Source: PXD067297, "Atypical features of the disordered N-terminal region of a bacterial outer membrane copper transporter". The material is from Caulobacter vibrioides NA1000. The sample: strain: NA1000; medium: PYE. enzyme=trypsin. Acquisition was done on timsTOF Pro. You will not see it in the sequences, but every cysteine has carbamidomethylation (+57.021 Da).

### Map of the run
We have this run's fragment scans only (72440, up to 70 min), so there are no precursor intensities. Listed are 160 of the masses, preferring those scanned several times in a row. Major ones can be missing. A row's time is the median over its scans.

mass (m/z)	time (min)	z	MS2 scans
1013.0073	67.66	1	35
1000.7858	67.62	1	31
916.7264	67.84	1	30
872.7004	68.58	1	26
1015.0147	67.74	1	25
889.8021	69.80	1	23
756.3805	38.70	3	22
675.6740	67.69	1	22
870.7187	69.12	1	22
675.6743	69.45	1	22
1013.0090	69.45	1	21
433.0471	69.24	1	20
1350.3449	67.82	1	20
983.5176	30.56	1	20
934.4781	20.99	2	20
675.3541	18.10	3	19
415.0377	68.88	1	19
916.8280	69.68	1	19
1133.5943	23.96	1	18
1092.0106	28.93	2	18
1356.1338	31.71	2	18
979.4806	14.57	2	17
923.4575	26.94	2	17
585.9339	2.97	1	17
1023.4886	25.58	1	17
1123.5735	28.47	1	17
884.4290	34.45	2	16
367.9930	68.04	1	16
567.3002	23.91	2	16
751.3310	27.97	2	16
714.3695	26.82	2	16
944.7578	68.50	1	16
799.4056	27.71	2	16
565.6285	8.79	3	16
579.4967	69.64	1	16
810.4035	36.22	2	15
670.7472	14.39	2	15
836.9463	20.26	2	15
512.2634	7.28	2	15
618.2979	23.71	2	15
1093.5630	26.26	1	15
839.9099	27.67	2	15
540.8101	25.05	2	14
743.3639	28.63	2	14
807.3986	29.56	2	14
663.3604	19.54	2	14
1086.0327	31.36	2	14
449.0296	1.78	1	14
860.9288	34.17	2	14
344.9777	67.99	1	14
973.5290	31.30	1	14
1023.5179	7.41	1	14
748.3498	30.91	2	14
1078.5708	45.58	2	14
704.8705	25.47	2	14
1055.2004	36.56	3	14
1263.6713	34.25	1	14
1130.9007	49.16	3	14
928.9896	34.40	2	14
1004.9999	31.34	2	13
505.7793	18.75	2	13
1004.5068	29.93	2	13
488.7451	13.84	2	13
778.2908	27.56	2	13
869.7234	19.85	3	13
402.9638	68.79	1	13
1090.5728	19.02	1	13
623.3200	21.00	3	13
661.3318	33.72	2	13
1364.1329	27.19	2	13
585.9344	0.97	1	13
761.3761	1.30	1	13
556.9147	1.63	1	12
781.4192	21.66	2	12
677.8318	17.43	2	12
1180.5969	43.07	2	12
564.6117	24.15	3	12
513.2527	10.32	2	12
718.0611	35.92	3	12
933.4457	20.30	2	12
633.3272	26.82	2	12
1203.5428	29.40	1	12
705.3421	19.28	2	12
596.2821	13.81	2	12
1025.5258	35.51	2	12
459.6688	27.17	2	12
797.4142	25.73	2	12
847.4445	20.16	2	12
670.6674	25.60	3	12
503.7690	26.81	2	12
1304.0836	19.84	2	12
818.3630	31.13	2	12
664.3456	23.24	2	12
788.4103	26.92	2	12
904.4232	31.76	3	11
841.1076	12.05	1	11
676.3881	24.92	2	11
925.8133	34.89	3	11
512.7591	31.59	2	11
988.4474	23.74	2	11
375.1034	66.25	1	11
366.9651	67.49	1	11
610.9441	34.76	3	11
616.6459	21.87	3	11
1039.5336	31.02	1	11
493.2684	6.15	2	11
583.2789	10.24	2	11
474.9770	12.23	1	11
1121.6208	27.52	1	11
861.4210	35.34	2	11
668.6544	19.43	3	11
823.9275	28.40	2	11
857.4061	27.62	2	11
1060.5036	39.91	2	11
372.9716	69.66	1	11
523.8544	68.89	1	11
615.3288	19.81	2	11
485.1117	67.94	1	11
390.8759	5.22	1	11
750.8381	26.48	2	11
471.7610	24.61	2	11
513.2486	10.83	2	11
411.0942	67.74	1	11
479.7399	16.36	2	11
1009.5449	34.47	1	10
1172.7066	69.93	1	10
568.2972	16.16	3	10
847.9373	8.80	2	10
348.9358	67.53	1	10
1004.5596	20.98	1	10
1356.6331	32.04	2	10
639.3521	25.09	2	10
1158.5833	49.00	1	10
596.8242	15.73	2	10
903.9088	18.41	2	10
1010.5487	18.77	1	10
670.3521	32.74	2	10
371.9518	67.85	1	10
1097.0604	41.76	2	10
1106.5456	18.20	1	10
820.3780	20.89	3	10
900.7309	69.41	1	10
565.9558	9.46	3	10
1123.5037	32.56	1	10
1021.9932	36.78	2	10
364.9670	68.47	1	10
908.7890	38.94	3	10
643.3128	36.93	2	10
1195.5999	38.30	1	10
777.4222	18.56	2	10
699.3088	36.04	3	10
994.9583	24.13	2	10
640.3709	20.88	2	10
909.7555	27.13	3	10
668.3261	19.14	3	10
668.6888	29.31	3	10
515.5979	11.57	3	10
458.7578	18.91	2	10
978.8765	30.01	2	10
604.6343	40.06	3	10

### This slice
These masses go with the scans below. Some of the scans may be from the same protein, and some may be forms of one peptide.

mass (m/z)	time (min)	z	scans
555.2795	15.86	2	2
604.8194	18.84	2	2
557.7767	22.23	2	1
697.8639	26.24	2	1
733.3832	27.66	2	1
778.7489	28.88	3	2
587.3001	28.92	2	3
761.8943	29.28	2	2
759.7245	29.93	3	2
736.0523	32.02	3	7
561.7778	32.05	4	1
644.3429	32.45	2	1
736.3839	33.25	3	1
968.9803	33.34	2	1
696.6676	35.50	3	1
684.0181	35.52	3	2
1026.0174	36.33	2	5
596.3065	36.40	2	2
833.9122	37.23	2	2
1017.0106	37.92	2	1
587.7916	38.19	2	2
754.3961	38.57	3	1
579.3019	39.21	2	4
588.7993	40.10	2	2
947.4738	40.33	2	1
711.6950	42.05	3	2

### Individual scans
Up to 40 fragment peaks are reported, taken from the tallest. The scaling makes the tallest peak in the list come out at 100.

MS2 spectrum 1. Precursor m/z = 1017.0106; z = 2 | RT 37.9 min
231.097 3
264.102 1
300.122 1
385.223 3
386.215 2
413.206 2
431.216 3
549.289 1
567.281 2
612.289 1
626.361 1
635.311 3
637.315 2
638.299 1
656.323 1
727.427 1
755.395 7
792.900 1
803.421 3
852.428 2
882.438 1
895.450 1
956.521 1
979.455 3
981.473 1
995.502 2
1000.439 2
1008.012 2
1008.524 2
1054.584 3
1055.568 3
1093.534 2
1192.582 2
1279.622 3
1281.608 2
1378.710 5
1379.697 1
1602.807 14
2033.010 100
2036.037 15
Leading candidate: LSETPGAVSVISQESYIN[Ammonia-loss]R
Confidence: 0.35
Protein: TonB dependent receptor (CCNA_03615, A0A0H3CDK2), if the peptide is right
Fragment assignments: 385.223 [y3]; 413.206 [b4-H2O]; 431.216 [b4]; 567.281 [b6-H2O]; 635.311 [y5]; 656.323 [b7]; 755.395 [b8]; 792.900 [y15-H2O^2]; 852.428 [y16^2]; 979.455 [y8]; 1008.012 [precursor-H2O^2]; 1054.584 [b11]; 1602.807 [y15]; 2033.010 [precursor]

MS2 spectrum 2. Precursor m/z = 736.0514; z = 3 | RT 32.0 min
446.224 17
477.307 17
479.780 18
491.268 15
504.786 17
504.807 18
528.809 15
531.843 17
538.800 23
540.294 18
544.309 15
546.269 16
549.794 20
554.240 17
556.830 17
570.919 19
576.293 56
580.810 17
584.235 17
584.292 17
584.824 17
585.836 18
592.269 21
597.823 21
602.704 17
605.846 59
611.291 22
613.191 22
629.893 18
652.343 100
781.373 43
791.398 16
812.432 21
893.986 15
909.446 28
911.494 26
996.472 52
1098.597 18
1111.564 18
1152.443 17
Leading candidate: RLSETPGAVSVISQESYINR
Confidence: 0.90
Protein: TonB dependent receptor (CCNA_03615, A0A0H3CDK2)
Fragment assignments: 446.224 [y7-H2O^2]; 540.294 [b11-H2O^2]; 605.846 [b12^2]; 652.343 [y5]; 781.373 [y6]; 812.432 [b8]; 909.446 [y7]; 911.494 [b9]; 996.472 [y8]

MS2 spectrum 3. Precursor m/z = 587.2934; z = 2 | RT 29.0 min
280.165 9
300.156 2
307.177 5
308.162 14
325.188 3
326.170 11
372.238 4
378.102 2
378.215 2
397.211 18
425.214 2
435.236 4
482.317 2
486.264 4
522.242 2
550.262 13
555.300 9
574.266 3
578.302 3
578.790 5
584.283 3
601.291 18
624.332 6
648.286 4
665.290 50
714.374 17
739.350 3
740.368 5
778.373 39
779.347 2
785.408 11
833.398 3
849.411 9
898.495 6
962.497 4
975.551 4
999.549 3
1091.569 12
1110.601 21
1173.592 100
Leading candidate: QT[Dehydrated]LALDDM[Oxidation]LR
Confidence: 0.90
Protein: TonB dependent receptor (CCNA_03615, A0A0H3CDK2)
Fragment assignments: 300.156 [int ALD]; 307.177 [b3-H2O]; 308.162 [b3-NH3]; 325.188 [b3]; 378.215 [b4-H2O]; 425.214 [y7^2]; 435.236 [y3]; 486.264 [y4-CH4SO]; 550.262 [y4]; 555.300 [precursor-CH4SO^2]; 578.302 [precursor-H2O^2]; 578.790 [precursor-NH3^2]; 601.291 [y5-CH4SO]; 624.332 [b6]; 665.290 [y5]; 714.374 [y6-CH4SO]; 739.350 [b7]; 778.373 [y6]; 785.408 [y7-CH4SO]; 849.411 [y7]; 898.495 [y8-CH4SO]; 962.497 [y8]; 1173.592 [precursor]

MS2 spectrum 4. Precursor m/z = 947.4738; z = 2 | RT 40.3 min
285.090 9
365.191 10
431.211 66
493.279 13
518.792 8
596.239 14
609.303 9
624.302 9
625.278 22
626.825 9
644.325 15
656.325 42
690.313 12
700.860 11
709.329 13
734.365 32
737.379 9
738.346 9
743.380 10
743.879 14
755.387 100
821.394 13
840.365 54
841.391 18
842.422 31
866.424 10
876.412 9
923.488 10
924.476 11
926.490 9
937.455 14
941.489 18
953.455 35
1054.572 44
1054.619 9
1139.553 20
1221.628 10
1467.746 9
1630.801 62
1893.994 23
Leading candidate: LSETPGAVSVISQESYIN
Confidence: 0.90
Protein: TonB dependent receptor (CCNA_03615, A0A0H3CDK2)
Fragment assignments: 431.211 [b4]; 625.278 [y5]; 656.325 [b7]; 737.379 [b8-H2O]; 755.387 [b8]; 840.365 [y7]; 842.422 [b9]; 923.488 [b10-H2O]; 941.489 [b10]; 953.455 [y8]; 1054.572 [b11]; 1139.553 [y10]; 1630.801 [b16-H2O]

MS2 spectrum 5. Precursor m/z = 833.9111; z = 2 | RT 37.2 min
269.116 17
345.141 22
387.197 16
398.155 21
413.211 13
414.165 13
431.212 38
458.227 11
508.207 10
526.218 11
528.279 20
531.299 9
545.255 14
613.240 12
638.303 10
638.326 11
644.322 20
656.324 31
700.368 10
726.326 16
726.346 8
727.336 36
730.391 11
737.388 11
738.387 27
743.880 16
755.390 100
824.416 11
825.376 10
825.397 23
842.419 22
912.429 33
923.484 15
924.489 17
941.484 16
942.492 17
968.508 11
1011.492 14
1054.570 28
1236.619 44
Compared with scan 4, the neutral mass is about 227.13 Da lighter. Recurring here: scan 4's b4, b7, b8, b9, b10 and b11. Shifted by that mass: scan 4's y5 to 398.155 (y3 here), y7 to 613.240 (y5 here), y8 to 726.326 (y6 here), y10 to 912.429 (y8 here).
Leading candidate: LSETPGAVSVISQESY
Confidence: 0.99
Protein: TonB dependent receptor (CCNA_03615, A0A0H3CDK2)
Fragment assignments: 269.116 [y2]; 345.141 [int SQE]; 398.155 [y3]; 413.211 [b4-H2O]; 431.212 [b4]; 508.207 [y4-H2O]; 526.218 [y4]; 613.240 [y5]; 638.303 [b7-H2O]; 656.324 [b7]; 726.326 [y6]; 737.388 [b8-H2O]; 755.390 [b8]; 824.416 [b9-H2O]; 825.397 [y7]; 842.419 [b9]; 912.429 [y8]; 923.484 [b10-H2O]; 924.489 [b10-H2O+i]; 941.484 [b10]; 942.492 [b10+i]; 1011.492 [y9]; 1054.570 [b11]; 1236.619 [y12]

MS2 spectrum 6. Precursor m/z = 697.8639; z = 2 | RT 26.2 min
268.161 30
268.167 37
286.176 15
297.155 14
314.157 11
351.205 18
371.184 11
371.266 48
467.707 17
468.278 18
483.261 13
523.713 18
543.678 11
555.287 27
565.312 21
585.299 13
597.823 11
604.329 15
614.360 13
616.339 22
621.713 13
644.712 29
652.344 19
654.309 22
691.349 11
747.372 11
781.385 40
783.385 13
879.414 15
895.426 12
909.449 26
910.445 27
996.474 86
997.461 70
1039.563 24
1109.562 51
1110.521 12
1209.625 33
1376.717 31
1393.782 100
Relative to scan 2, this peptide measures about 811.42 Da lighter. Shared peaks include scan 2's y5, y6, y7 and y8.
Leading candidate: VSVISQESYINR
Confidence: 0.99
Protein: TonB dependent receptor (CCNA_03615, A0A0H3CDK2)
Fragment assignments: 268.167 [b3-H2O]; 286.176 [b3]; 468.278 [b5-H2O]; 555.287 [y9^2]; 565.312 [y4]; 614.360 [b6]; 652.344 [y5]; 781.385 [y6]; 909.449 [y7]; 910.445 [y7+i]; 996.474 [y8]; 1109.562 [y9]

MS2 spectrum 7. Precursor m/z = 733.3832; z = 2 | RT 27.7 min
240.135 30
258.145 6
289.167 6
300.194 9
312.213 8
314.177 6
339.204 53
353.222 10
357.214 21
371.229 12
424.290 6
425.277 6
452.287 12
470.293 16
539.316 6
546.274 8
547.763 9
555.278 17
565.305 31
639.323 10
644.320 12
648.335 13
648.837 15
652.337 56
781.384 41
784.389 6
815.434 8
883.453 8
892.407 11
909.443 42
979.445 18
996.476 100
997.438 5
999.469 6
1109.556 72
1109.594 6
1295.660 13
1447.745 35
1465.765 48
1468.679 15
Relative to scan 6, this peptide measures about 71.04 Da heavier. Shared peaks include scan 6's y4, y5, y6, y7, y8, y9 and y9^2. Moved by the same mass: scan 6's b3 to 357.214 (b4 here).
Leading candidate: AVSVISQESYINR
Confidence: 0.99
Protein: TonB dependent receptor (CCNA_03615, A0A0H3CDK2)
Fragment assignments: 240.135 [b3-H2O]; 258.145 [b3]; 300.194 [int SVI]; 339.204 [b4-H2O]; 357.214 [b4]; 452.287 [b5-H2O]; 470.293 [b5]; 539.316 [b6-H2O]; 546.274 [y9-H2O^2]; 555.278 [y9^2]; 565.305 [y4]; 639.323 [y11-H2O^2]; 648.335 [y11^2]; 648.837 [y11^2+i]; 652.337 [y5]; 781.384 [y6]; 883.453 [b9-H2O]; 892.407 [y7-NH3]; 909.443 [y7]; 979.445 [y8-NH3]; 996.476 [y8]; 1109.556 [y9]; 1295.660 [y11]; 1465.765 [precursor]

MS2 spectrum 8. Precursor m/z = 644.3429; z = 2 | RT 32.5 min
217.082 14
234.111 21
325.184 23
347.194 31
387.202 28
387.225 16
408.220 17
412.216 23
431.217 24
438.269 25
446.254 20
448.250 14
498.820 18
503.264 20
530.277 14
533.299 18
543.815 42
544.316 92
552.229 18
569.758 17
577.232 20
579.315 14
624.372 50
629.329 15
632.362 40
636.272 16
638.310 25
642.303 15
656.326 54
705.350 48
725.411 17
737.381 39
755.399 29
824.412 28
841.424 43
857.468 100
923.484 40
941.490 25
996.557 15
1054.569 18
Against scan 5, this peptide measures about 379.14 Da lighter. Recurring here: that scan's b4, b7, b8, b10 and b11. Moved by the same mass: that scan's y5 to 234.111 (y2 here), y6 to 347.194 (y3 here), y7 to 446.254 (y4 here), y8 to 533.299 (y5 here), y9 to 632.362 (y6 here).
Leading candidate: LSETPGAVSVISQ
Confidence: 0.99
Protein: TonB dependent receptor (CCNA_03615, A0A0H3CDK2)
Fragment assignments: 217.082 [y2-NH3]; 234.111 [y2]; 347.194 [y3]; 387.225 [int SVIS]; 431.217 [b4]; 446.254 [y4]; 533.299 [y5]; 632.362 [y6]; 638.310 [b7-H2O]; 656.326 [b7]; 737.381 [b8-H2O]; 755.399 [b8]; 824.412 [b9-H2O]; 857.468 [y9]; 923.484 [b10-H2O]; 941.490 [b10]; 1054.569 [b11]

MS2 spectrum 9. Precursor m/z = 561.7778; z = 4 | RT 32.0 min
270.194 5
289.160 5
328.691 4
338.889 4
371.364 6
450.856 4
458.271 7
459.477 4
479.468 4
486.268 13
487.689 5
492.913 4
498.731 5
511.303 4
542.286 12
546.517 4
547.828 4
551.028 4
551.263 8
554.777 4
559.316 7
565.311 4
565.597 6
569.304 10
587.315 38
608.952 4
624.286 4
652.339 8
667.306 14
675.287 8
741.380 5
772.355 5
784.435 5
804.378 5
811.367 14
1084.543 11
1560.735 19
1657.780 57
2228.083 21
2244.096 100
Leading candidate: RLSETPGAVSVISQESYINR, carrying a calcium ion in place of two protons (+37.947 Da) at an undetermined site
Confidence: 0.40
Protein: TonB dependent receptor (CCNA_03615, A0A0H3CDK2), if the peptide is right
Fragment assignments: 270.194 [b2]; 289.160 [y2]; 458.271 [a4]; 486.268 [b4]; 559.316 [a5]; 565.311 [y4]; 569.304 [b5-H2O]; 587.315 [b5]; 652.339 [y5]; 667.306 [y11^2]; 741.380 [b7]; 772.355 [y14-NH3^2]; 1560.735 [y14]; 1657.780 [y15]; 2244.096 [precursor]

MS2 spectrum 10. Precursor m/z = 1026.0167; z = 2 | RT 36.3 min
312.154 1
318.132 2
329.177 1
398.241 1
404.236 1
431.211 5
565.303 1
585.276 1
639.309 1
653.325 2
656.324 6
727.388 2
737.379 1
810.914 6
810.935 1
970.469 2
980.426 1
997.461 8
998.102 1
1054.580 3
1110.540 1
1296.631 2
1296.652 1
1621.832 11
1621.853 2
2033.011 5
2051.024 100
Against scan 4, this peptide measures about 157.09 Da heavier. The peaks in common include that scan's b4, b7 and b11. Moved by the same mass: that scan's y7 to 997.461 (y8 here), y8 to 1110.540 (y9 here), y10 to 1296.652 (y11 here).
Leading candidate: LSETPGAVSVISQESYIN[Deamidated]R
Confidence: 0.65
Other candidates: LSETPGAVSVISQ[Deamidated]ESYINR (confidence 0.10)
The peaks do not settle the modification site.
Protein: TonB dependent receptor (CCNA_03615, A0A0H3CDK2), if the peptide is right
Fragment assignments (best match): 312.154 [b3-H2O]; 318.132 [int SET]; 431.211 [b4]; 653.325 [y5]; 656.324 [b7]; 737.379 [b8-H2O]; 810.914 [y15^2]; 980.426 [y8-NH3]; 997.461 [y8]; 1054.580 [b11]; 1110.540 [y9]; 1296.652 [y11]; 2051.024 [precursor]

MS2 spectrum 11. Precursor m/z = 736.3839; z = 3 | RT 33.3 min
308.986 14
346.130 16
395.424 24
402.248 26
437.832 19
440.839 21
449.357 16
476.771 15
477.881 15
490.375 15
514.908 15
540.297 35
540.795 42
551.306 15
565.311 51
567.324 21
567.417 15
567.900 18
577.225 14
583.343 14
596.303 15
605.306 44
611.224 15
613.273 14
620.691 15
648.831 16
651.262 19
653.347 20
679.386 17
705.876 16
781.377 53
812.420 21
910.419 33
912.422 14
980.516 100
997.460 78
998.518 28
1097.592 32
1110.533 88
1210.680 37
Against scan 2, the neutral mass is about 1.00 Da heavier. The peaks in common include that scan's b8 and y6. Shifted by that mass: that scan's y8 to 997.460.
Leading candidate: RLSETPGAVSVISQ[Deamidated]ESYINR
Confidence: 0.90
Protein: TonB dependent receptor (CCNA_03615, A0A0H3CDK2)
Fragment assignments: 402.248 [y3]; 540.297 [b11-H2O^2]; 540.795 [b11-NH3^2]; 565.311 [y4]; 596.303 [y10-H2O^2]; 605.306 [y10^2]; 648.831 [y11^2]; 781.377 [y6]; 812.420 [b8]; 910.419 [y7]; 980.516 [b10-H2O]; 997.460 [y8]; 998.518 [b10]; 1097.592 [b11]; 1110.533 [y9]; 1210.680 [b12]

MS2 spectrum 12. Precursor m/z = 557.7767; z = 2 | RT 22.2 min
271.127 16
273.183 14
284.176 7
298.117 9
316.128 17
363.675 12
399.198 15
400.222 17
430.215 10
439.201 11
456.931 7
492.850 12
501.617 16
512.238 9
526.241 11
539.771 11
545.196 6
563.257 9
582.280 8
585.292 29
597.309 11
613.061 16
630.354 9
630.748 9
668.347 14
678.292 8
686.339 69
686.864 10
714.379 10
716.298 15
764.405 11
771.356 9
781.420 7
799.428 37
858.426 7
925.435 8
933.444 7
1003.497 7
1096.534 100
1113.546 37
Leading candidate: EWLTSVDHK
Confidence: 0.99
Protein: Quinol cytochrome oxidase polypeptide I (qoxB, A0A0H3C8Y3)
Fragment assignments: 284.176 [y2]; 298.117 [b2-H2O]; 316.128 [b2]; 399.198 [y3]; 400.222 [y7^2]; 585.292 [y5]; 668.347 [y6-H2O]; 686.339 [y6]; 781.420 [y7-H2O]; 799.428 [y7]

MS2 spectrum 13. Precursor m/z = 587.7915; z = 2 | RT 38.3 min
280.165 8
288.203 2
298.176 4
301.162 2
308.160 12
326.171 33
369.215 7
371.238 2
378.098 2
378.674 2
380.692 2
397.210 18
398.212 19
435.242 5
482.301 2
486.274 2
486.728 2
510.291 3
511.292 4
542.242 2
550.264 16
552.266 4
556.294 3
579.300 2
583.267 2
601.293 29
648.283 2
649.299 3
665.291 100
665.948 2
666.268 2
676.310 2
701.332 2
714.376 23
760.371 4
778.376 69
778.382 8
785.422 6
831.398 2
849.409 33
Against scan 3, this peptide measures about 1.00 Da heavier. Shared peaks include that scan's y3, y4, y5, y6 and y7.
Leading candidate: [Gln->pyro-Glu]-QTLALDDM[Oxidation]LR
Confidence: 0.99
Protein: TonB dependent receptor (CCNA_03615, A0A0H3CDK2)
Fragment assignments: 288.203 [y2]; 298.176 [a3]; 308.160 [b3-H2O]; 326.171 [b3]; 369.215 [a4]; 371.238 [y3-CH4SO]; 378.098 [int DDM[Oxidation]]; 380.692 [y6-H2O^2]; 397.210 [b4]; 435.242 [y3]; 510.291 [b5]; 550.264 [y4]; 601.293 [y5-CH4SO]; 665.291 [y5]; 714.376 [y6-CH4SO]; 760.371 [y6-H2O]; 778.376 [y6]; 831.398 [y7-H2O]; 849.409 [y7]

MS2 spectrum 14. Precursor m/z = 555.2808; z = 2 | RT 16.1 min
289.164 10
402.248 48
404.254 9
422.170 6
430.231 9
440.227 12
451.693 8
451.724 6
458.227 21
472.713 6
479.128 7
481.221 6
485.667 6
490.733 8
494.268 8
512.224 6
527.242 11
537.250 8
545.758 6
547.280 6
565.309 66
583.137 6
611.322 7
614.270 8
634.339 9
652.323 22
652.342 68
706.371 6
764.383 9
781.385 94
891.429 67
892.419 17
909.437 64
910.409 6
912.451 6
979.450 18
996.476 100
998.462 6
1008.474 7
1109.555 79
Relative to scan 6, this peptide measures about 285.17 Da lighter. Recurring here: that scan's y4, y5, y6, y7 and y8.
Leading candidate: ISQESYINR
Confidence: 0.99
Protein: TonB dependent receptor (CCNA_03615, A0A0H3CDK2)
Fragment assignments: 289.164 [y2]; 402.248 [y3]; 430.231 [a4]; 458.227 [b4]; 527.242 [b5-H2O]; 565.309 [y4]; 634.339 [y5-H2O]; 652.342 [y5]; 781.385 [y6]; 891.429 [y7-H2O]; 892.419 [y7-NH3]; 909.437 [y7]; 979.450 [y8-NH3]; 996.476 [y8]; 1109.555 [precursor]

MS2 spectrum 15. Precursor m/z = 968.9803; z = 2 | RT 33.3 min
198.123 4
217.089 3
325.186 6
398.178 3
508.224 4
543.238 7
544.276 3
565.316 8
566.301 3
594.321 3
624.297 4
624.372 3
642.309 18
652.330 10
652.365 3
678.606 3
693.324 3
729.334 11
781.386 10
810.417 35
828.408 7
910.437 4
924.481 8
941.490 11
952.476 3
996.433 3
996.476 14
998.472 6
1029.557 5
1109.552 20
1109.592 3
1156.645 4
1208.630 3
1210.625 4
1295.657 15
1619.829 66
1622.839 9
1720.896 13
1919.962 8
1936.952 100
Against scan 2, the neutral mass is about 269.19 Da lighter. Recurring here: scan 2's y5, y6 and y8. Moved by the same mass: scan 2's b8 to 543.238 (b6 here), b9 to 642.309 (b7 here).
Leading candidate: SETPGAVSVISQESYINR
Confidence: 0.99
Protein: TonB dependent receptor (CCNA_03615, A0A0H3CDK2)
Fragment assignments: 325.186 [int PGAV]; 543.238 [b6]; 565.316 [y4]; 624.297 [b7-H2O]; 642.309 [b7]; 652.330 [y5]; 729.334 [b8]; 781.386 [y6]; 810.417 [y15^2]; 828.408 [b9]; 941.490 [b10]; 996.476 [y8]; 1109.552 [y9]; 1208.630 [y10]; 1295.657 [y11]; 1619.829 [y15]; 1720.896 [y16]; 1936.952 [precursor]

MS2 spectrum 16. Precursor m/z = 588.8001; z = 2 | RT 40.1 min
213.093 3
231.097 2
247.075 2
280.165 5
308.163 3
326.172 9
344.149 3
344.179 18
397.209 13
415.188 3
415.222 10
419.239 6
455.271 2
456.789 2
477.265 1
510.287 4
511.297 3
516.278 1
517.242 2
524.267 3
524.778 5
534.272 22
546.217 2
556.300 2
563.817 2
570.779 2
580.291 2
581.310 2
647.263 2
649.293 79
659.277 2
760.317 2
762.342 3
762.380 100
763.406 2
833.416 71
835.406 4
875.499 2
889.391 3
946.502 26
Leading candidate: Q[Deamidated]TLALDDMLR
Confidence: 0.99
Protein: TonB dependent receptor (CCNA_03615, A0A0H3CDK2)
Fragment assignments: 231.097 [b2]; 247.075 [int DM]; 326.172 [b3-H2O]; 344.179 [b3]; 397.209 [b4-H2O]; 415.222 [b4]; 419.239 [y3]; 510.287 [b5-H2O]; 517.242 [y4-NH3]; 534.272 [y4]; 580.291 [precursor-NH3^2]; 649.293 [y5]; 762.380 [y6]; 833.416 [y7]; 889.391 [b8]; 946.502 [y8]

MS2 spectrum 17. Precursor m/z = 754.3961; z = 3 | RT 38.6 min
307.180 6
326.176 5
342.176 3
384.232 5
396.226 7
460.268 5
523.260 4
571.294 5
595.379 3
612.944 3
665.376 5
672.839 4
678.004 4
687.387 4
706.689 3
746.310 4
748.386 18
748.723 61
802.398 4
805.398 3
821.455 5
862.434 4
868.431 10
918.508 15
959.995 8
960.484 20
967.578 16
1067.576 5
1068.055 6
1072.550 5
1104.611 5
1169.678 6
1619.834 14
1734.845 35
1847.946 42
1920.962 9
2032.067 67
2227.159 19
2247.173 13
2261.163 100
Leading candidate: QTLALDDMLRDAPGVYAQRK
Confidence: 0.90
Protein: TonB dependent receptor (CCNA_03615, A0A0H3CDK2)
Fragment assignments: 326.176 [b3-NH3]; 396.226 [b4-H2O]; 665.376 [y5]; 687.387 [y12^2]; 748.386 [precursor-H2O^3]; 748.723 [precursor-NH3^3]; 918.508 [y8]; 959.995 [y17^2]; 1619.834 [y14]; 1847.946 [y16]; 2032.067 [y18]; 2261.163 [precursor]

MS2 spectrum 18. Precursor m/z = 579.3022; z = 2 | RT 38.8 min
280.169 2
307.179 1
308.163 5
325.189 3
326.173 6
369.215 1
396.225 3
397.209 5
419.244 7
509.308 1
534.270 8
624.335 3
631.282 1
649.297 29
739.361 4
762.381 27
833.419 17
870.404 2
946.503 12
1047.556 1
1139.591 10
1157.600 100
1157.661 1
Compared with scan 3, the neutral mass is about 15.98 Da lighter. The peaks in common include that scan's b3, b6 and b7. Shifted by that mass: that scan's y3 to 419.244, y4 to 534.270, y5 to 649.297, y6 to 762.381, y7 to 833.419.
Leading candidate: QT[Dehydrated]LALDDMLR
Confidence: 0.75
Protein: TonB dependent receptor (CCNA_03615, A0A0H3CDK2), if the peptide is right
Fragment assignments: 307.179 [b3-H2O]; 308.163 [b3-NH3]; 325.189 [b3]; 396.225 [b4]; 419.244 [y3]; 509.308 [b5]; 534.270 [y4]; 624.335 [b6]; 631.282 [y5-H2O]; 649.297 [y5]; 739.361 [b7]; 762.381 [y6]; 833.419 [y7]; 870.404 [b8]; 946.503 [y8]; 1157.600 [precursor]

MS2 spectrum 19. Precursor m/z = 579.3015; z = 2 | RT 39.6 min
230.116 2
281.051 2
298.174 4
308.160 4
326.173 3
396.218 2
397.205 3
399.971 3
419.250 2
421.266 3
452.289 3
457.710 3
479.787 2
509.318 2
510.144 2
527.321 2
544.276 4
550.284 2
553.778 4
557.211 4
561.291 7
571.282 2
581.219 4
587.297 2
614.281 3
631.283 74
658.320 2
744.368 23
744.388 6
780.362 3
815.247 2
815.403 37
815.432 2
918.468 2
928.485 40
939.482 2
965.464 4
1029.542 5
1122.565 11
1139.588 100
Leading candidate: QTLALD[Dehydrated]DMLR
Confidence: 0.45
Other candidates: QTLALDD[Dehydrated]MLR (confidence 0.45)
The peaks do not settle the modification site.
Protein: TonB dependent receptor (CCNA_03615, A0A0H3CDK2)
Fragment assignments (best match): 230.116 [b2]; 326.173 [b3-NH3]; 396.218 [b4-H2O]; 397.205 [b4-NH3]; 419.250 [y3]; 509.318 [b5-H2O]; 527.321 [b5]; 631.283 [y5]; 744.368 [y6]; 815.403 [y7]; 928.485 [y8]; 965.464 [b9-H2O]; 1029.542 [y9]

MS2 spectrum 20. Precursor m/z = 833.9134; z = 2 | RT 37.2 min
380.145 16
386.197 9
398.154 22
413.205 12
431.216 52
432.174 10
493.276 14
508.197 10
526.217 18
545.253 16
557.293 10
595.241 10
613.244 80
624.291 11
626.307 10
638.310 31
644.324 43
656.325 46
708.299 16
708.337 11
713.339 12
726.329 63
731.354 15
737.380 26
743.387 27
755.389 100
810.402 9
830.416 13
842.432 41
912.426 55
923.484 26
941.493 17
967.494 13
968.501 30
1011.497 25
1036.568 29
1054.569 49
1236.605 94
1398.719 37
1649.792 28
Same precursor as scan 5 and at about the same time. Recurring here: scan 5's b11, y3, y4, y5, y6, y8, y9 and y12.
Leading candidate: LSETPGAVSVISQESY
Confidence: 0.99
Protein: TonB dependent receptor (CCNA_03615, A0A0H3CDK2)
Fragment assignments: 380.145 [y3-H2O]; 398.154 [y3]; 413.205 [b4-H2O]; 431.216 [b4]; 432.174 [int SQES]; 508.197 [y4-H2O]; 526.217 [y4]; 595.241 [y5-H2O]; 613.244 [y5]; 638.310 [b7-H2O]; 656.325 [b7]; 726.329 [y6]; 737.380 [b8-H2O]; 755.389 [b8]; 842.432 [b9]; 912.426 [y8]; 923.484 [b10-H2O]; 941.493 [b10]; 1011.497 [y9]; 1036.568 [b11-H2O]; 1054.569 [b11]; 1236.605 [y12]; 1398.719 [b14]

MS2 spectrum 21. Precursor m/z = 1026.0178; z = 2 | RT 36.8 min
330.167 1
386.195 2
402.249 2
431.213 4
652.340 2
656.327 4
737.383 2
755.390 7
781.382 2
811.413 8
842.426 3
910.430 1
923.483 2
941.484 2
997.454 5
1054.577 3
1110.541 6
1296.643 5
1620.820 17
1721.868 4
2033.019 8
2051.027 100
Compared with scan 11, this peptide measures about 156.11 Da lighter. Recurring here: scan 11's y3, y6, y7, y8 and y9. Moved by the same mass: that scan's b8 to 656.327 (b7 here), b10 to 842.426 (b9 here), b11 to 941.484 (b10 here), b12 to 1054.577 (b11 here).
Leading candidate: LSETPGAVSVISQ[Deamidated]ESYINR
Confidence: 0.99
Protein: TonB dependent receptor (CCNA_03615, A0A0H3CDK2)
Fragment assignments: 330.167 [b3]; 402.249 [y3]; 431.213 [b4]; 652.340 [y5]; 656.327 [b7]; 737.383 [b8-H2O]; 755.390 [b8]; 781.382 [y6]; 842.426 [b9]; 910.430 [y7]; 923.483 [b10-H2O]; 941.484 [b10]; 997.454 [y8]; 1054.577 [b11]; 1110.541 [y9]; 1296.643 [y11]; 1620.820 [y15]; 1721.868 [y16]; 2051.027 [precursor]

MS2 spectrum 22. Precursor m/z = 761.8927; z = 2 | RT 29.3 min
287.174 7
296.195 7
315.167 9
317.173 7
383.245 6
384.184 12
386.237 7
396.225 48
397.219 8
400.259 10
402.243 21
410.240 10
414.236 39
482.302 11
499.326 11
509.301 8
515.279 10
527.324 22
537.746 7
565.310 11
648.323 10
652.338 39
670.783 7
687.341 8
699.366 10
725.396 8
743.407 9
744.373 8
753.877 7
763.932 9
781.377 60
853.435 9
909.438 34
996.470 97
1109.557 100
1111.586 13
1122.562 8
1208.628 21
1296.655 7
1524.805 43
Relative to scan 7, the neutral mass is about 57.02 Da heavier. The peaks in common include scan 7's y4, y5, y6, y7, y8, y9 and y11^2. Moved by the same mass: that scan's b3 to 315.167 (b4 here), b4 to 414.236 (b5 here), b5 to 527.324 (b6 here).
Leading candidate: GAVSVISQESYINR
Confidence: 0.99
Protein: TonB dependent receptor (CCNA_03615, A0A0H3CDK2)
Fragment assignments: 315.167 [b4]; 386.237 [a5]; 396.225 [b5-H2O]; 402.243 [y3]; 414.236 [b5]; 499.326 [a6]; 509.301 [b6-H2O]; 527.324 [b6]; 565.310 [y4]; 648.323 [y11^2]; 652.338 [y5]; 725.396 [b8-NH3]; 781.377 [y6]; 853.435 [b9-H2O]; 909.438 [y7]; 996.470 [y8]; 1109.557 [y9]; 1208.628 [y10]

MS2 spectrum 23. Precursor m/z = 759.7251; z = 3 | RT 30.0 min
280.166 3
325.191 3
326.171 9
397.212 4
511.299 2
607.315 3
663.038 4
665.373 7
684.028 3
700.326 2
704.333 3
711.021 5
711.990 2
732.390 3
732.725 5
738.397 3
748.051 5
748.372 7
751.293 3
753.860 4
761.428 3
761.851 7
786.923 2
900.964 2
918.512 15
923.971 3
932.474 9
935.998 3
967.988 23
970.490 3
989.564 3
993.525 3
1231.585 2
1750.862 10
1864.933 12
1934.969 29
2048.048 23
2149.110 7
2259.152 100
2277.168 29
Relative to scan 17, the neutral mass is about 15.99 Da heavier. Recurring here: that scan's y5 and y8. Moved by the same mass, divided by the ion's charge: that scan's y17^2 to 967.988, y18 to 2048.048.
Leading candidate: QTLALDDM[Oxidation]LRDAPGVYAQRK
Confidence: 0.90
Protein: TonB dependent receptor (CCNA_03615, A0A0H3CDK2)
Fragment assignments: 325.191 [b3-H2O]; 326.171 [b3-NH3]; 397.212 [b4-NH3]; 665.373 [y5]; 738.397 [precursor-CH4SO^3]; 748.372 [b14-H2O^2]; 918.512 [y8]; 923.971 [b17^2]; 932.474 [y16^2]; 935.998 [y17-CH4SO^2]; 967.988 [y17^2]; 989.564 [y9]; 1750.862 [y15]; 1934.969 [y17]; 2048.048 [y18]; 2149.110 [y19]; 2277.168 [precursor]

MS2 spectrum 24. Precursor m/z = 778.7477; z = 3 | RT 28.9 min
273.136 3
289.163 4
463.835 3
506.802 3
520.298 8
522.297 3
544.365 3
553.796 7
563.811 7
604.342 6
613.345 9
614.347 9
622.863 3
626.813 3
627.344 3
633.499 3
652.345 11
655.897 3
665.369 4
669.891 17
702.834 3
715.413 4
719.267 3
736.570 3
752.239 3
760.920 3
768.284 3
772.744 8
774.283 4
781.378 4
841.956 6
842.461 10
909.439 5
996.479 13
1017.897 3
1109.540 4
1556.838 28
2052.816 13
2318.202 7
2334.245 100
Relative to scan 2, this peptide measures about 128.09 Da heavier. Recurring here: that scan's y5, y6, y7 and y8. Moved by the same mass, divided by the ion's charge: that scan's b12^2 to 669.891 (b13^2 here).
Leading candidate: KRLSETPGAVSVISQESYINR
Confidence: 0.90
Protein: TonB dependent receptor (CCNA_03615, A0A0H3CDK2)
Fragment assignments: 289.163 [y2]; 520.298 [b10^2]; 563.811 [b11^2]; 604.342 [b12-H2O^2]; 613.345 [b12^2]; 652.345 [y5]; 669.891 [b13^2]; 715.413 [b6]; 772.744 [precursor-H2O^3]; 781.378 [y6]; 841.956 [b16^2]; 842.461 [b16^2+i]; 909.439 [y7]; 996.479 [y8]; 1109.540 [y9]; 2334.245 [precursor]

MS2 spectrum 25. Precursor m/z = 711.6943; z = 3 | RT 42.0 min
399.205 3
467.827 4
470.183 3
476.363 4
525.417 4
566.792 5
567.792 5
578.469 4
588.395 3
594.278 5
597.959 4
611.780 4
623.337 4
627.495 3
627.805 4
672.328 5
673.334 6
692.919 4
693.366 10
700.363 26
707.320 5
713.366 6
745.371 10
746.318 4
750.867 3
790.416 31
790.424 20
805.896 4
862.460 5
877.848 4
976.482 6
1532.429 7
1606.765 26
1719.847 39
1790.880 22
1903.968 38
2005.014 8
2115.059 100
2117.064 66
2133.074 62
Against scan 17, this peptide measures about 128.11 Da lighter. Shifted by that mass, divided by the ion's charge: scan 17's y12^2 to 623.337 (y11^2 here), y16 to 1719.847 (y15 here), y18 to 1903.968 (y17 here).
Leading candidate: QTLALDDMLRDAPGVYAQR
Confidence: 0.99
Protein: TonB dependent receptor (CCNA_03615, A0A0H3CDK2)
Fragment assignments: 566.792 [y10^2]; 623.337 [y11^2]; 627.805 [b11-H2O^2]; 672.328 [b12^2]; 693.366 [y6]; 790.424 [y7]; 976.482 [y9]; 1606.765 [y14]; 1719.847 [y15]; 1790.880 [y16]; 1903.968 [y17]; 2005.014 [y18]; 2133.074 [precursor]

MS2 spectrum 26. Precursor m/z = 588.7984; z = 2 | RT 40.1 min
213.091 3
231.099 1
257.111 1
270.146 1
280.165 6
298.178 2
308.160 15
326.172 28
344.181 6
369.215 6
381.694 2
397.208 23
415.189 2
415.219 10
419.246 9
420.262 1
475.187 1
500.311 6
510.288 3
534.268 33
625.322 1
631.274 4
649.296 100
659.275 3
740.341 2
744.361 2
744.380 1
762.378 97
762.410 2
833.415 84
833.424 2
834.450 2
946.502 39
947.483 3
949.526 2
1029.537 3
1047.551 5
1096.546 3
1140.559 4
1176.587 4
The same precursor as scan 16 and at about the same time. The peaks in common include that scan's b3, b4, y3, y4, y5, y6, y7 and y8.
Leading candidate: Q[Deamidated]TLALDDMLR
Confidence: 0.99
Protein: TonB dependent receptor (CCNA_03615, A0A0H3CDK2)
Fragment assignments: 213.091 [b2-H2O]; 231.099 [b2]; 326.172 [b3-H2O]; 344.181 [b3]; 381.694 [y6^2]; 397.208 [b4-H2O]; 415.219 [b4]; 419.246 [y3]; 475.187 [int LDDM]; 510.288 [b5-H2O]; 534.268 [y4]; 625.322 [b6-H2O]; 649.296 [y5]; 740.341 [b7-H2O]; 744.380 [y6-H2O]; 762.378 [y6]; 833.415 [y7]; 946.502 [y8]; 1029.537 [y9-H2O]; 1047.551 [y9]; 1176.587 [precursor]

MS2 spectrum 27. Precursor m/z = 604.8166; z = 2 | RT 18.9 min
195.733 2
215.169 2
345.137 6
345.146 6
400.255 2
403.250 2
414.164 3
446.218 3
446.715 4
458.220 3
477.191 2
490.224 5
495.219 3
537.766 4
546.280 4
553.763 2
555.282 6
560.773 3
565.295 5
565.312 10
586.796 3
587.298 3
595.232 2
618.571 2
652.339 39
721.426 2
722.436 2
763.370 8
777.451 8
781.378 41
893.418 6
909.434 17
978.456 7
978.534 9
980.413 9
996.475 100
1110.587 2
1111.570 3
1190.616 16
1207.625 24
Compared with scan 14, the neutral mass is about 99.07 Da heavier. Shared peaks include scan 14's y4, y5, y6, y7 and y8.
Leading candidate: VISQESYINR
Confidence: 0.99
Protein: TonB dependent receptor (CCNA_03615, A0A0H3CDK2)
Fragment assignments: 345.137 [int SQE]; 446.218 [y7-H2O^2]; 446.715 [y7-NH3^2]; 458.220 [int ISQE]; 490.224 [y8-NH3^2]; 546.280 [y9-H2O^2]; 555.282 [y9^2]; 565.312 [y4]; 652.339 [y5]; 763.370 [y6-H2O]; 781.378 [y6]; 909.434 [y7]; 978.456 [y8-H2O]; 996.475 [y8]

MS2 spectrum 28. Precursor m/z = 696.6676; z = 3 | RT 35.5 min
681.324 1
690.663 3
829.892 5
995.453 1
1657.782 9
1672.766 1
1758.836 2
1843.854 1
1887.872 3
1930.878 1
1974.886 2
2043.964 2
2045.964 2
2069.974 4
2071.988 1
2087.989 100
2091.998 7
Leading candidate: LSETPGAVSVISQESYINR and a calcium ion in place of two protons (+37.947 Da), position not fixed by the fragments
Confidence: 0.40
Protein: TonB dependent receptor (CCNA_03615, A0A0H3CDK2), if the peptide is right
Fragment assignments: 690.663 [precursor-H2O^3]; 1657.782 [y15]; 1758.836 [y16]; 1887.872 [y17]; 1974.886 [y18]; 2087.989 [precursor]

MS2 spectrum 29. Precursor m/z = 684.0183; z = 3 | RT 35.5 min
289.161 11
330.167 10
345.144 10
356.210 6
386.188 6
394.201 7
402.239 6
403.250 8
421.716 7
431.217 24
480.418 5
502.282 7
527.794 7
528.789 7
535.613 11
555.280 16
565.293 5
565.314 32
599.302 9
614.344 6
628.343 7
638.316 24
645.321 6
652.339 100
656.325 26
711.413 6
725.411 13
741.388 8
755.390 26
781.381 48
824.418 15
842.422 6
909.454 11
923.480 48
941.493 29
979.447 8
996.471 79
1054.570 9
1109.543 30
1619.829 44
Compared with scan 21, the neutral mass is about 0.99 Da lighter. Shared peaks include scan 21's b7, b8, b9, b10, b11, y3, y5 and y6. Moved by the same mass: scan 21's y7 to 909.454, y8 to 996.471, y9 to 1109.543, y15 to 1619.829.
Leading candidate: LSETPGAVSVISQESYINR
Confidence: 0.99
Protein: TonB dependent receptor (CCNA_03615, A0A0H3CDK2)
Fragment assignments: 289.161 [y2]; 330.167 [b3]; 402.239 [y3]; 431.217 [b4]; 555.280 [y9^2]; 565.314 [y4]; 638.316 [b7-H2O]; 652.339 [y5]; 656.325 [b7]; 755.390 [b8]; 781.381 [y6]; 824.418 [b9-H2O]; 842.422 [b9]; 909.454 [y7]; 923.480 [b10-H2O]; 941.493 [b10]; 979.447 [y8-NH3]; 996.471 [y8]; 1054.570 [b11]; 1109.543 [y9]; 1619.829 [y15]

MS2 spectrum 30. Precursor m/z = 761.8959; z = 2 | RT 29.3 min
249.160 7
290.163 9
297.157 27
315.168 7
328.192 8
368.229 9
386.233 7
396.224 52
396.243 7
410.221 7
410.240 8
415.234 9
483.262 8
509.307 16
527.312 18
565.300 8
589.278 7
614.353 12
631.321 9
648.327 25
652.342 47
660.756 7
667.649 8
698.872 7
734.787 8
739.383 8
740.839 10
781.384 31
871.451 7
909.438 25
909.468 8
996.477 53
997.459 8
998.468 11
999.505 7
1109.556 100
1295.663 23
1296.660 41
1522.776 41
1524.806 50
The same precursor as scan 22 and at about the same time. Recurring here: that scan's b6, y4, y5, y6, y7, y8, y9 and y11^2.
Leading candidate: GAVSVISQESYINR
Confidence: 0.99
Protein: TonB dependent receptor (CCNA_03615, A0A0H3CDK2)
Fragment assignments: 297.157 [b4-H2O]; 315.168 [b4]; 396.224 [b5-H2O]; 509.307 [b6-H2O]; 527.312 [b6]; 565.300 [y4]; 614.353 [b7]; 648.327 [y11^2]; 652.342 [y5]; 781.384 [y6]; 871.451 [b9]; 909.438 [y7]; 996.477 [y8]; 1109.556 [y9]; 1295.663 [y11]; 1522.776 [precursor]

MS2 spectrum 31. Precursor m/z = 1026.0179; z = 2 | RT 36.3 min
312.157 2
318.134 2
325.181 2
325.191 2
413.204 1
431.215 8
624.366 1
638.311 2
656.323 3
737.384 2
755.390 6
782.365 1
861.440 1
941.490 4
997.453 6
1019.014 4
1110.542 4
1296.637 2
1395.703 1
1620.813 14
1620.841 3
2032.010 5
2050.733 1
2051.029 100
The same precursor as scan 21 and at about the same time. A modification may sit on another residue here, which would move the fragments between the two sites. Shared peaks include that scan's b4, b7, b8, b10, y8, y9, y11 and y15.
Leading candidate: LSETPGAVSVISQESYIN[Deamidated]R
Confidence: 0.80
Protein: TonB dependent receptor (CCNA_03615, A0A0H3CDK2), if the peptide is right
Fragment assignments: 312.157 [b3-H2O]; 413.204 [b4-H2O]; 431.215 [b4]; 638.311 [b7-H2O]; 656.323 [b7]; 737.384 [b8-H2O]; 755.390 [b8]; 782.365 [y6]; 861.440 [y16^2]; 941.490 [b10]; 997.453 [y8]; 1110.542 [y9]; 1296.637 [y11]; 1395.703 [y12]; 1620.813 [y15]; 2051.029 [precursor]

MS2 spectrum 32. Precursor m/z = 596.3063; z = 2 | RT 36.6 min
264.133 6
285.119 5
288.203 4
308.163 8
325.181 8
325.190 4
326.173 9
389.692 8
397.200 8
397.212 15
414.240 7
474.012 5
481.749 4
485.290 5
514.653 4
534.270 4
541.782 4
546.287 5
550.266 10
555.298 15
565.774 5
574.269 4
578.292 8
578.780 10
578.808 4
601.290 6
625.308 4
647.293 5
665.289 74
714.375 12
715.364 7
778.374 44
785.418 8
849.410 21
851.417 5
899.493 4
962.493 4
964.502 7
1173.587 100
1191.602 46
Compared with scan 13, this peptide measures about 17.03 Da heavier. The peaks in common include scan 13's y2, y4, y5, y6 and y7.
Leading candidate: QTLALDDM[Oxidation]LR
Confidence: 0.99
Protein: TonB dependent receptor (CCNA_03615, A0A0H3CDK2)
Fragment assignments: 288.203 [y2]; 325.190 [b3-H2O]; 326.173 [b3-NH3]; 389.692 [y6^2]; 397.212 [b4-NH3]; 481.749 [y8^2]; 550.266 [y4]; 601.290 [y5-CH4SO]; 665.289 [y5]; 714.375 [y6-CH4SO]; 778.374 [y6]; 849.410 [y7]; 962.493 [y8]; 1191.602 [precursor]

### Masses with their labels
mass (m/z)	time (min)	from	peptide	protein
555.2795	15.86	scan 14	ISQESYINR	TonB dependent receptor (A0A0H3CDK2)
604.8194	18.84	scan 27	VISQESYINR	TonB dependent receptor (A0A0H3CDK2)
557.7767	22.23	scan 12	EWLTSVDHK	qoxB
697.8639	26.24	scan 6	VSVISQESYINR	TonB dependent receptor (A0A0H3CDK2)
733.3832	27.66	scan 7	AVSVISQESYINR	TonB dependent receptor (A0A0H3CDK2)
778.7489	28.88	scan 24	KRLSETPGAVSVISQESYINR	TonB dependent receptor (A0A0H3CDK2)
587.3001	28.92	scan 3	QT[Dehydrated]LALDDM[Oxidation]LR	TonB dependent receptor (A0A0H3CDK2)
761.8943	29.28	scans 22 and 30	GAVSVISQESYINR	TonB dependent receptor (A0A0H3CDK2)
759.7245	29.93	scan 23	QTLALDDM[Oxidation]LRDAPGVYAQRK	TonB dependent receptor (A0A0H3CDK2)
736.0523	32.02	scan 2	RLSETPGAVSVISQESYINR	TonB dependent receptor (A0A0H3CDK2)
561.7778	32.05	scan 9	RLSETPGAVSVISQESYINR with a calcium ion in place of two protons (+37.947 Da) (unlocalised) (only a guess)	TonB dependent receptor (A0A0H3CDK2), if the peptide is right
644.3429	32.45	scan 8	LSETPGAVSVISQ	TonB dependent receptor (A0A0H3CDK2)
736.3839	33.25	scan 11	RLSETPGAVSVISQ[Deamidated]ESYINR	TonB dependent receptor (A0A0H3CDK2)
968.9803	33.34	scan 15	SETPGAVSVISQESYINR	TonB dependent receptor (A0A0H3CDK2)
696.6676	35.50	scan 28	LSETPGAVSVISQESYINR + a calcium ion in place of two protons (+37.947 Da) (site open) (only a guess)	TonB dependent receptor (A0A0H3CDK2), if the peptide is right
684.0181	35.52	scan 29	LSETPGAVSVISQESYINR	TonB dependent receptor (A0A0H3CDK2)
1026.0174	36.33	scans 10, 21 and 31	LSETPGAVSVISQ[Deamidated]ESYINR	TonB dependent receptor (A0A0H3CDK2)
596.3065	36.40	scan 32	QTLALDDM[Oxidation]LR	TonB dependent receptor (A0A0H3CDK2)
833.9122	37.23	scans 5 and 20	LSETPGAVSVISQESY	TonB dependent receptor (A0A0H3CDK2)
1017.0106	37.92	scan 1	LSETPGAVSVISQESYIN[Ammonia-loss]R (only a guess)	TonB dependent receptor (A0A0H3CDK2), if the peptide is right
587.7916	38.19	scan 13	[Gln->pyro-Glu]-QTLALDDM[Oxidation]LR	TonB dependent receptor (A0A0H3CDK2)
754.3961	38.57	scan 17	QTLALDDMLRDAPGVYAQRK	TonB dependent receptor (A0A0H3CDK2)
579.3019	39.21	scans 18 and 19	QT[Dehydrated]LALDDMLR (uncertain)	TonB dependent receptor (A0A0H3CDK2), if the peptide is right
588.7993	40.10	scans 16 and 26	Q[Deamidated]TLALDDMLR	TonB dependent receptor (A0A0H3CDK2)
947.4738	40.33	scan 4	LSETPGAVSVISQESYIN	TonB dependent receptor (A0A0H3CDK2)
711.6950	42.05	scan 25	QTLALDDMLRDAPGVYAQR	TonB dependent receptor (A0A0H3CDK2)

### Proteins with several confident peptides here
- Scans 2, 3, 4, 5, 6, 7, 8, 11, 13, 14, 15, 16, 17, 19, 20, 21, 22, 23, 24, 25, 26, 27, 29, 30 and 32: 15 peptides of TonB dependent receptor (CCNA_03615, A0A0H3CDK2). These scans cover residues 57-97 of its 686 residues. Scans 1, 9, 10, 18, 28 and 31 may belong here too.